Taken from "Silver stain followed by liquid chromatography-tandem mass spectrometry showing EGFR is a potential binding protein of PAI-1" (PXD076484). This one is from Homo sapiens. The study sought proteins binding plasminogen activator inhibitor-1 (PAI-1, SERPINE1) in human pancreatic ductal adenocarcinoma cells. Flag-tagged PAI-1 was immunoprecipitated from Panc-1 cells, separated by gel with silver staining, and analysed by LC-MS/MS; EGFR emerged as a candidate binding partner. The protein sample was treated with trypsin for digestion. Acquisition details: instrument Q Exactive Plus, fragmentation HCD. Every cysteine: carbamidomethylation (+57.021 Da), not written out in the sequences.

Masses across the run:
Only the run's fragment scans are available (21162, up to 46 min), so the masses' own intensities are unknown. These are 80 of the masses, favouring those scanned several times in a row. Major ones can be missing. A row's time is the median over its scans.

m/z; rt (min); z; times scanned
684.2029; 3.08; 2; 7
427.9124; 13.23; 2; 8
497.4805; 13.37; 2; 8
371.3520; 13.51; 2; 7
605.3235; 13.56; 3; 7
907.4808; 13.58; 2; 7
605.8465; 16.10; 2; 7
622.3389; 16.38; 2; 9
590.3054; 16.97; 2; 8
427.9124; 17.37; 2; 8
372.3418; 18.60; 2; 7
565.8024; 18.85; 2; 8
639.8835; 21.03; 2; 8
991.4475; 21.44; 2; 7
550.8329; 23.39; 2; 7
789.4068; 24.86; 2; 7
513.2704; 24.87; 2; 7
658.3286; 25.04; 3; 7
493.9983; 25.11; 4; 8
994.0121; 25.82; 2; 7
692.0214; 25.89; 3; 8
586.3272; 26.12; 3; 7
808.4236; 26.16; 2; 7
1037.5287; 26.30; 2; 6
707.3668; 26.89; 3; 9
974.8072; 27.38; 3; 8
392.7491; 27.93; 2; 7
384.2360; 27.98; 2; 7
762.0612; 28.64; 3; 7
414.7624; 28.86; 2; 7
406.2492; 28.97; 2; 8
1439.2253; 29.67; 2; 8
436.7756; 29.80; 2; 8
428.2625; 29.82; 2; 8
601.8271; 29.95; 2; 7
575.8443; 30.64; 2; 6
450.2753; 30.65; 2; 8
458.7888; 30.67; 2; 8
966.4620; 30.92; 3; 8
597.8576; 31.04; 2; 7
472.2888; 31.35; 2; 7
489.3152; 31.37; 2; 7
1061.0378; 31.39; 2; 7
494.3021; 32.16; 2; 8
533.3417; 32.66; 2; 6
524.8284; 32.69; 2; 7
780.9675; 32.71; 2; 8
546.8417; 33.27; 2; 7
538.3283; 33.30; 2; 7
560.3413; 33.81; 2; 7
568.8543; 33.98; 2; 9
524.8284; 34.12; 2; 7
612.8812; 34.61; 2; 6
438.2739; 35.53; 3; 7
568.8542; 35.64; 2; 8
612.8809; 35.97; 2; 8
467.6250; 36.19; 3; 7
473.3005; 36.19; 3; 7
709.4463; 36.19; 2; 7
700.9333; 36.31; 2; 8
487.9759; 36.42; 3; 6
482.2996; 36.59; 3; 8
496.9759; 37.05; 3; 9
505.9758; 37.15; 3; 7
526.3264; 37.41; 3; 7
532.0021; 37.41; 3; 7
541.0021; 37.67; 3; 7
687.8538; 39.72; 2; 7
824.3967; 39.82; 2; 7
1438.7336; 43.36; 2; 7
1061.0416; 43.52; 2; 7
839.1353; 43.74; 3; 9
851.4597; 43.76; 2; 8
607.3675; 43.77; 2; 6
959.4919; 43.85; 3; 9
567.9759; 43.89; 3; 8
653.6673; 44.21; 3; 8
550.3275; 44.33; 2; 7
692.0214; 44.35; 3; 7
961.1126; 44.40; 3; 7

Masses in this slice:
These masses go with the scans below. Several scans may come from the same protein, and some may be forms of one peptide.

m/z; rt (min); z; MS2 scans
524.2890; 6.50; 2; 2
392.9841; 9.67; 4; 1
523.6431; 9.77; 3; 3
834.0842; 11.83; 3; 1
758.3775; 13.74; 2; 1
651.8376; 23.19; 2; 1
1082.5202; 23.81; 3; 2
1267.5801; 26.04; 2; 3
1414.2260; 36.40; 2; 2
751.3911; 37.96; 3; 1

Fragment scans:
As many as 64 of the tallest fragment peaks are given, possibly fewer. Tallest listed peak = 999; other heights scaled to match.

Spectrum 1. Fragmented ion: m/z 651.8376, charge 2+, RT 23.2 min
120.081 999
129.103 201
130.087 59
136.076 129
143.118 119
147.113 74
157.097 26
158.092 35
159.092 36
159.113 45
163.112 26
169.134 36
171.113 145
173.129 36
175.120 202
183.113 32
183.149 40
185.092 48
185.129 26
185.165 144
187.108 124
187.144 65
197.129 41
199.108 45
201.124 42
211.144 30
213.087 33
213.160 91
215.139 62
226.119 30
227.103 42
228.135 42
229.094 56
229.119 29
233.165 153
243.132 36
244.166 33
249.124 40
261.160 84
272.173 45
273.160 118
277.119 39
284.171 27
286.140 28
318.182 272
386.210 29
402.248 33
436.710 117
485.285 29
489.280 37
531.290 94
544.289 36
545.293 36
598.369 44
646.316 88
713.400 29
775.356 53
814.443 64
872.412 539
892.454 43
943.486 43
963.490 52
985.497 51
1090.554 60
Match: GLFLPEDENLR
Reliability: 99%
Fragment assignments:
- 120.08: imm(F)
- 143.12: a2
- 158.09: y1-NH3
- 171.11: b2
- 175.12: y1
- 183.15: int(LP-CO)
- 199.11: int(PE-CO)
- 211.14: int(LP)
- 227.10: int(PE)
- 228.14: int(NL)
- 233.17: int(LF-CO)
- 261.16: int(LF)
- 318.18: b3
- 402.25: y3
- 436.71: y7++
- 531.29: y4
- 646.32: y5
- 775.36: y6
- 872.41: y7
- 985.50: y8

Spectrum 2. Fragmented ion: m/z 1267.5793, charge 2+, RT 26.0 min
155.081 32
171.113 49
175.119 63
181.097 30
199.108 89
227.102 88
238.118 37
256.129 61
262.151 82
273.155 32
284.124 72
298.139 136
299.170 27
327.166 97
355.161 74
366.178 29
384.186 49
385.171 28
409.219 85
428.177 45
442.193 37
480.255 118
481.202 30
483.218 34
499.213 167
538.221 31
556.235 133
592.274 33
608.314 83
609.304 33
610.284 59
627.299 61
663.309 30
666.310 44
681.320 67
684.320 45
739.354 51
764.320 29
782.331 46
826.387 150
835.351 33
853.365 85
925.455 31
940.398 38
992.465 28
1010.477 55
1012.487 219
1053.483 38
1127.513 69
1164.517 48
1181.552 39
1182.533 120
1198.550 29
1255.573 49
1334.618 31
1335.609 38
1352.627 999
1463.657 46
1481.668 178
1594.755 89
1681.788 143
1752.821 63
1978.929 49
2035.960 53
Match: GDPTGAGPEASLEPGADSVSMQAFSR
Reliability: 99%
Fragment assignments:
- 155.08: int(GP)
- 171.11: int(PT-CO)
- 175.12: y1
- 181.10: int(PT-H2O)
- 199.11: int(PT)
- 227.10: int(PE)
- 238.12: int(PTG-H2O)
- 256.13: int(PTG)
- 262.15: y2
- 284.12: int(GPE)
- 298.14: int(PEA)
- 327.17: int(PTGA)
- 355.16: int(AGPE)
- 384.19: int(PTGAG)
- 385.17: int(PEAS)
- 409.22: y3
- 428.18: b5
- 480.26: y4
- 481.20: b6-H2O
- 499.21: b6
- 538.22: b7-H2O
- 556.24: b7
- 608.31: y5
- 627.30: int(PEASLE)
- 739.35: y6
- 764.32: b9-H2O
- 782.33: b9
- 826.39: y7
- 835.35: b10-H2O
- 853.37: b10
- 925.46: y8
- 940.40: b11
- 1012.49: y9
- 1053.48: b12
- 1127.51: y10
- 1164.52: b13-H2O
- 1181.55: y24++
- 1182.53: b13
- 1198.55: y11
- 1255.57: y12
- 1334.62: y13-H2O
- 1335.61: y13-NH3
- 1352.63: y13
- 1463.66: y14-H2O
- 1481.67: y14
- 1594.76: y15
- 1681.79: y16
- 1752.82: y17
- 1978.93: y19

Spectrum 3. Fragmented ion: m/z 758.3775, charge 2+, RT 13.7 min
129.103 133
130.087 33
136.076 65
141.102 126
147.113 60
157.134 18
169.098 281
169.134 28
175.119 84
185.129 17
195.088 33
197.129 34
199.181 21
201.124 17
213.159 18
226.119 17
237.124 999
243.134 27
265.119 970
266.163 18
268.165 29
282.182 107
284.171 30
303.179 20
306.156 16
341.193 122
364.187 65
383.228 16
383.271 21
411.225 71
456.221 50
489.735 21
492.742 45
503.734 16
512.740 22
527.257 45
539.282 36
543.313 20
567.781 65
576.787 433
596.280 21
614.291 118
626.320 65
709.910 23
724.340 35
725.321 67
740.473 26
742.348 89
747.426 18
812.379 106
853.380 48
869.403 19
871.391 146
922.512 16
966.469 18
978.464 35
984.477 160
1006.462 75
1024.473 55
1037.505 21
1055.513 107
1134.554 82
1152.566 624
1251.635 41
Match: TYVPALEQSADGHK
Reliability: 99%
Fragment assignments:
- 129.10: y1-H2O
- 130.09: y1-NH3
- 136.08: imm(Y)
- 141.10: int(PA-CO)
- 147.11: y1
- 157.13: int(AL-CO)
- 169.10: int(PA)
- 169.13: int(VP-CO)
- 185.13: int(AL)
- 195.09: int(GH)
- 197.13: int(VP)
- 237.12: a2
- 243.13: int(LE)
- 265.12: b2
- 266.16: y2-H2O
- 268.17: int(VPA)
- 282.18: int(PAL)
- 284.17: y2
- 341.19: y3
- 364.19: b3
- 411.23: int(PALE)
- 456.22: y4
- 492.74: y9++
- 527.26: y5
- 539.28: int(PALEQ)
- 567.78: y11-H2O++
- 576.79: y11++
- 596.28: y6-H2O
- 614.29: y6
- 626.32: y12++
- 724.34: y7-H2O
- 725.32: y7-NH3
- 742.35: y7
- 853.38: y8-H2O
- 871.39: y8
- 966.47: y9-H2O
- 984.48: y9
- 1037.51: y10-H2O
- 1055.51: y10
- 1134.55: y11-H2O
- 1152.57: y11
- 1251.64: y12

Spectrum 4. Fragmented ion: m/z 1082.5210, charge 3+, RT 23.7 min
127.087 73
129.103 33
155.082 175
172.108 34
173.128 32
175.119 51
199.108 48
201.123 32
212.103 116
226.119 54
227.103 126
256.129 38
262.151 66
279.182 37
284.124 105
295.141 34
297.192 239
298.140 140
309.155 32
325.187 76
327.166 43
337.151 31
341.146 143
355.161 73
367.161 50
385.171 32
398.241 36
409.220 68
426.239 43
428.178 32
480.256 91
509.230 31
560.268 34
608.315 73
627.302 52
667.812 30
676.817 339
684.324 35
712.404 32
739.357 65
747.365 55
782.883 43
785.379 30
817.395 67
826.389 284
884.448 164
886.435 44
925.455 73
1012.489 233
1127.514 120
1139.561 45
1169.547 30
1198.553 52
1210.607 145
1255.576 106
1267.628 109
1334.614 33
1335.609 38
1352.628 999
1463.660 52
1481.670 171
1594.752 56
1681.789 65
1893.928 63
Against scan 2, the neutral mass is about 711.40 Da heavier. The peaks in common include scan 2's y9, y10, y11, y12, y13, y14, y15 and y16. Moved by the same mass: that scan's b5 to 1139.56 (b13 here), b6 to 1210.61 (b14 here), b7 to 1267.63 (b15 here), b13 to 1893.93 (b21 here).
Match: GPGITGTKGDPTGAGPEASLEPGADSVSMQAFSR
Reliability: 99%
Fragment assignments:
- 127.09: a2
- 155.08: b2
- 173.13: int(SL-CO)
- 175.12: y1
- 199.11: int(PT)
- 201.12: int(SL)
- 212.10: b3
- 226.12: int(AGP)
- 227.10: int(PE)
- 256.13: int(PTG)
- 262.15: y2
- 284.12: int(GPE)
- 297.19: a4
- 298.14: int(PEA)
- 325.19: b4
- 327.17: int(PTGA)
- 341.15: int(PGAD)
- 355.16: int(AGPE)
- 385.17: int(PEAS)
- 398.24: a5
- 409.22: y3
- 426.24: b5
- 428.18: int(PGADS)
- 480.26: y4
- 608.32: y5
- 627.30: int(PEASLE)
- 667.81: y13-H2O++
- 676.82: y13++
- 712.40: b8
- 739.36: y6
- 747.37: b17++
- 782.88: b18++
- 817.40: b19-H2O++
- 826.39: y7
- 884.45: b10
- 925.46: y8
- 1012.49: y9
- 1127.51: y10
- 1139.56: b13
- 1198.55: y11
- 1210.61: b14
- 1255.58: y12
- 1267.63: b15
- 1334.61: y13-H2O
- 1335.61: y13-NH3
- 1352.63: y13
- 1463.66: y14-H2O
- 1481.67: y14
- 1594.75: y15
- 1681.79: y16
- 1893.93: b21

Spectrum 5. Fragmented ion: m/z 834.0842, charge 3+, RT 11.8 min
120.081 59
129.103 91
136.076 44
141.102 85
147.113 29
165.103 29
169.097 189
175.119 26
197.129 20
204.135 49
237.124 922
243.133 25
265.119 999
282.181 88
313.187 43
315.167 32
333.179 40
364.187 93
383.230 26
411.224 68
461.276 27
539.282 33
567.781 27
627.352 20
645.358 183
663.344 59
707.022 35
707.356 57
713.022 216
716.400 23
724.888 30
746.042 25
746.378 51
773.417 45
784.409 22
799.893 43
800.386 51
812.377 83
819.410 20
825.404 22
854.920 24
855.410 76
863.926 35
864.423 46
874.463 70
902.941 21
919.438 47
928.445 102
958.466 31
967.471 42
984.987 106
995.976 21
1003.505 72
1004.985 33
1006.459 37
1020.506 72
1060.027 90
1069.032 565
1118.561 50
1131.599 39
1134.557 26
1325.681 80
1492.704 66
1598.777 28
Against scan 3, this peptide measures about 984.49 Da heavier. Shared peaks include scan 3's b2, b3 and y1. Shifted by that mass, divided by the ion's charge: that scan's y3 to 1325.68 (y13 here), y6 to 1598.78 (y16 here), y9++ to 984.99 (y19++ here), y11++ to 1069.03 (y21++ here), y12++ to 1118.56 (y22++ here).
Match: TYVPALEQSADGHKETGAPSKEGK
Reliability: 99%
Fragment assignments:
- 129.10: y1-H2O
- 136.08: imm(Y)
- 141.10: int(PA-CO)
- 147.11: y1
- 169.10: int(PA)
- 197.13: int(VP)
- 204.14: y2
- 237.12: a2
- 243.13: int(LE)
- 265.12: b2
- 282.18: int(PAL)
- 313.19: int(PSK)
- 315.17: y3-H2O
- 333.18: y3
- 364.19: b3
- 411.22: int(PALE)
- 461.28: y4
- 539.28: int(PALEQ)
- 627.35: b6-H2O
- 645.36: b6
- 663.34: y13++
- 713.02: y21+++
- 716.40: y7
- 746.04: y22+++
- 746.38: y22+++ isotope
- 773.42: y8
- 799.89: y16++
- 854.92: y17-H2O++
- 855.41: b16-H2O++
- 863.93: y17++
- 864.42: b16++
- 874.46: y9
- 919.44: b18-H2O++
- 928.45: b18++
- 984.99: y19++
- 1003.51: y10
- 1060.03: y21-H2O++
- 1069.03: y21++
- 1118.56: y22++
- 1131.60: y11
- 1325.68: y13
- 1598.78: y16

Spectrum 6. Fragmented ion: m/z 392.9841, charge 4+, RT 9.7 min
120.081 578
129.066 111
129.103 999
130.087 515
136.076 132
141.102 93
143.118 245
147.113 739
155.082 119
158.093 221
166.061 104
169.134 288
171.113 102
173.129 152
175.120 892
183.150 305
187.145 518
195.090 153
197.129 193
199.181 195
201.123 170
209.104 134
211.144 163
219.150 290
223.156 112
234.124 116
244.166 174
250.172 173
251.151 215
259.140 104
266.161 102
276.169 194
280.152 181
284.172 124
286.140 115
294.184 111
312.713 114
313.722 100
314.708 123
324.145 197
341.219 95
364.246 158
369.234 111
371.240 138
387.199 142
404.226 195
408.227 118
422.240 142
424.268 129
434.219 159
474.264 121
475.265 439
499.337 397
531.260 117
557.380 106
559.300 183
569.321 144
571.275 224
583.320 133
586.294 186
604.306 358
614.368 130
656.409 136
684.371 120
Match: KKQGIVTPIEAQTR
Reliability: 90%
Fragment assignments:
- 129.10: b2++
- 158.09: y1-NH3
- 175.12: y1
- 259.14: y2-NH3
- 276.17: y2
- 369.23: b7-H2O++
- 387.20: y3-NH3
- 404.23: y3
- 424.27: b4-H2O
- 475.27: y4
- 586.29: y5-H2O
- 604.31: y5

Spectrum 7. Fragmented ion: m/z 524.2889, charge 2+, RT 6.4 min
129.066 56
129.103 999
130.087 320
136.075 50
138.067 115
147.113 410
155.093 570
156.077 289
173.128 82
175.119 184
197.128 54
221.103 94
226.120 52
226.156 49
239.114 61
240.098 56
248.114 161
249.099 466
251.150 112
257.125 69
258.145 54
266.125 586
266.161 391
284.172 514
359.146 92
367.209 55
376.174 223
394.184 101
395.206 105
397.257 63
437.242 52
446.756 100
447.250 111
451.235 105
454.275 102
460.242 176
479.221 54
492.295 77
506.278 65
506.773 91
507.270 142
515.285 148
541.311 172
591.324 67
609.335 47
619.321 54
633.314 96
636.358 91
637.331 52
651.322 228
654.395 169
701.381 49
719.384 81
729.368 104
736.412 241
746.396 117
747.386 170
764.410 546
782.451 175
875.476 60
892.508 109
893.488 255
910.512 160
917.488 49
Match: HQQLSGLHK
Reliability: 99%
Fragment assignments:
- 129.10: y1-H2O
- 130.09: y1-NH3
- 147.11: y1
- 248.11: b2-H2O
- 249.10: b2-NH3
- 251.15: int(LH)
- 257.13: int(QQ)
- 258.15: int(LSG)
- 266.13: b2
- 266.16: y2-H2O
- 284.17: y2
- 376.17: b3-H2O
- 394.18: b3
- 395.21: int(SGLH)
- 397.26: y3
- 446.76: y8-H2O++
- 447.25: y8-NH3++
- 451.24: b8++
- 454.28: y4
- 507.27: b4
- 515.29: precursor-H2O++
- 541.31: y5
- 633.31: b6-H2O
- 651.32: b6
- 654.40: y6
- 736.41: a7
- 746.40: b7-H2O
- 747.39: b7-NH3
- 764.41: b7
- 782.45: y7
- 892.51: y8-H2O
- 893.49: y8-NH3
- 910.51: y8

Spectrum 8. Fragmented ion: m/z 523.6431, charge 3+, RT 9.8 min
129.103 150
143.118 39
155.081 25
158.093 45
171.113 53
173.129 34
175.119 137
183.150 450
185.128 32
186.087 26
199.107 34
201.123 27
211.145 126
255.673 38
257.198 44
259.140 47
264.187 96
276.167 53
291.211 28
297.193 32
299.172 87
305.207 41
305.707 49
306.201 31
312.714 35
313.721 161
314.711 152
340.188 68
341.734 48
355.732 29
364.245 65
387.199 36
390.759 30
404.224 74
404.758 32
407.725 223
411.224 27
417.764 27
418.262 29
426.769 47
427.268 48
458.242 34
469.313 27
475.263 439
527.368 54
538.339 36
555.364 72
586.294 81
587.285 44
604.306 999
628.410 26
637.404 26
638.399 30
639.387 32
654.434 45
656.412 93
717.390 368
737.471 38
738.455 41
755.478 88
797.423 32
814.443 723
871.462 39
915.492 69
The same neutral mass as scan 6, at another charge and at about the same time. Recurring here: scan 6's b2++, y1, y2, y3, y4 and y5.
Match: KKQGIVTPIEAQTR
Reliability: 99%
Fragment assignments:
- 129.10: b2++
- 143.12: int(GI-CO)
- 158.09: y1-NH3
- 171.11: int(GI)
- 173.13: int(VT-CO)
- 175.12: y1
- 183.15: int(PI-CO)
- 186.09: int(QG)
- 199.11: int(TP)
- 201.12: int(VT)
- 211.15: int(PI)
- 257.20: b2
- 259.14: y2-NH3
- 276.17: y2
- 299.17: int(QGI)
- 340.19: int(PIE)
- 387.20: y3-NH3
- 404.22: y3
- 407.73: y7++
- 411.22: int(PIEA)
- 417.76: b8-H2O++
- 418.26: b8-H2O++ isotope
- 426.77: b8++
- 427.27: int(KQGI)
- 475.26: y4
- 527.37: a5
- 538.34: b5-NH3
- 555.36: b5
- 586.29: y5-H2O
- 587.29: y5-NH3
- 604.31: y5
- 637.40: b6-NH3
- 654.43: b6
- 717.39: y6
- 737.47: b7-H2O
- 738.46: b7-NH3
- 755.48: b7
- 797.42: y7-NH3
- 814.44: y7
- 915.49: y8

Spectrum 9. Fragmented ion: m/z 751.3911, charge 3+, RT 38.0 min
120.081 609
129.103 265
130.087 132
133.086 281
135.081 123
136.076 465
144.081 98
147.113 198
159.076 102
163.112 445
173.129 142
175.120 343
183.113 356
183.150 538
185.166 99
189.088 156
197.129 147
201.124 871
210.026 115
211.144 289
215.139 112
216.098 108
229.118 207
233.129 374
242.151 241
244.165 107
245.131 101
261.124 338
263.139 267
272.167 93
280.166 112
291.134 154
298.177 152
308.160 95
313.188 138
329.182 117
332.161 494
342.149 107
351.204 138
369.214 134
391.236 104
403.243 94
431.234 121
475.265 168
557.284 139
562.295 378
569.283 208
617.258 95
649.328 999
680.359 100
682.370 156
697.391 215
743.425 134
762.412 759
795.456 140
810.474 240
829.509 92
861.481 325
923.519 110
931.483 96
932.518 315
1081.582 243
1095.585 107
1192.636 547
Match: STMDSILGALAPYAVLSSSNVR
Reliability: 90%
Fragment assignments:
- 136.08: imm(Y)
- 175.12: y1
- 189.09: b2
- 242.15: int(LGA)
- 313.19: int(GALA)
- 332.16: int(APY)
- 475.27: y4
- 562.30: y5
- 617.26: b6-H2O
- 649.33: y6
- 762.41: y7
- 861.48: y8
- 932.52: y9
- 1095.59: y10
- 1192.64: y11

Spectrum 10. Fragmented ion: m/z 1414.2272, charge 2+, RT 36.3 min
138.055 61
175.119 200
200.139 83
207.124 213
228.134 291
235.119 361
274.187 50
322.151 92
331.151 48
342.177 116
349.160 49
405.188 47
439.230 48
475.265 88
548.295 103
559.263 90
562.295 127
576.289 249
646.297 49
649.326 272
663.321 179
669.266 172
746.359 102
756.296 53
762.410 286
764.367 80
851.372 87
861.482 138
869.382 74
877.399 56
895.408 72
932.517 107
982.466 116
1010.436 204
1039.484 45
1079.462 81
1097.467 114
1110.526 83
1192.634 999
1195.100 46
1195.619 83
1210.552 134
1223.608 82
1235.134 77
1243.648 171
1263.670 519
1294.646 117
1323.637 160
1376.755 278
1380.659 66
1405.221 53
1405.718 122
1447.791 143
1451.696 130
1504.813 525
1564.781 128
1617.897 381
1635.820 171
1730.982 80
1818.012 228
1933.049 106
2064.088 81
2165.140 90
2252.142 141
Compared with scan 9, this peptide measures about 575.29 Da heavier. Shared peaks include scan 9's y1, y4, y5, y6, y7, y8, y9 and y11. Moved by the same mass: scan 9's b2 to 764.37 (b7 here).
Match: NLNPHSTMDSILGALAPYAVLSSSNVR
Reliability: 99%
Fragment assignments:
- 175.12: y1
- 200.14: a2
- 207.12: int(PH-CO)
- 228.13: b2
- 235.12: int(PH)
- 274.19: y2
- 322.15: int(PHS)
- 342.18: b3
- 349.16: int(NPH)
- 439.23: b4
- 475.27: y4
- 548.30: a5
- 559.26: b5-NH3
- 562.30: y5
- 576.29: b5
- 646.30: b6-NH3
- 649.33: y6
- 663.32: b6
- 669.27: int(PHSTMD)
- 746.36: b7-H2O
- 762.41: y7
- 764.37: b7
- 861.48: y8
- 877.40: b8-H2O
- 895.41: b8
- 932.52: y9
- 1010.44: b9
- 1079.46: b10-H2O
- 1097.47: b10
- 1192.63: y11
- 1210.55: b11
- 1235.13: y24-NH3++
- 1243.65: y24++
- 1263.67: y12
- 1323.64: b12
- 1376.76: y13
- 1380.66: b13
- 1405.22: precursor-H2O++
- 1405.72: precursor-NH3++
- 1447.79: y14
- 1451.70: b14
- 1504.81: y15
- 1564.78: b15
- 1617.90: y16
- 1635.82: b16
- 1730.98: y17
- 1818.01: y18
- 1933.05: y19
- 2064.09: y20
- 2165.14: y21
- 2252.14: y22

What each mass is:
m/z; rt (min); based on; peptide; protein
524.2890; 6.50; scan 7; HQQLSGLHK; RBM10
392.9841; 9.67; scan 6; KKQGIVTPIEAQTR; RBM10
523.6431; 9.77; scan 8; KKQGIVTPIEAQTR; RBM10
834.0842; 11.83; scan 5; TYVPALEQSADGHKETGAPSKEGK; RBM10
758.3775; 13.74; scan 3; TYVPALEQSADGHK; RBM10
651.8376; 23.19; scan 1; GLFLPEDENLR; ASPH
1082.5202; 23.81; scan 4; GPGITGTKGDPTGAGPEASLEPGADSVSMQAFSR; RBM10
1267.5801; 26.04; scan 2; GDPTGAGPEASLEPGADSVSMQAFSR; RBM10
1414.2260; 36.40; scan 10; NLNPHSTMDSILGALAPYAVLSSSNVR; RBM10
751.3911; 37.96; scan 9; STMDSILGALAPYAVLSSSNVR; RBM10

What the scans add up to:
- Scans 2, 3, 4, 5, 6, 7, 8, 9 and 10: 8 peptides of RNA-binding protein 10 (RBM10, P98175). These scans cover residues 306-332, 465-498, 614-637, 777-785 and 880-893 of its 930 residues.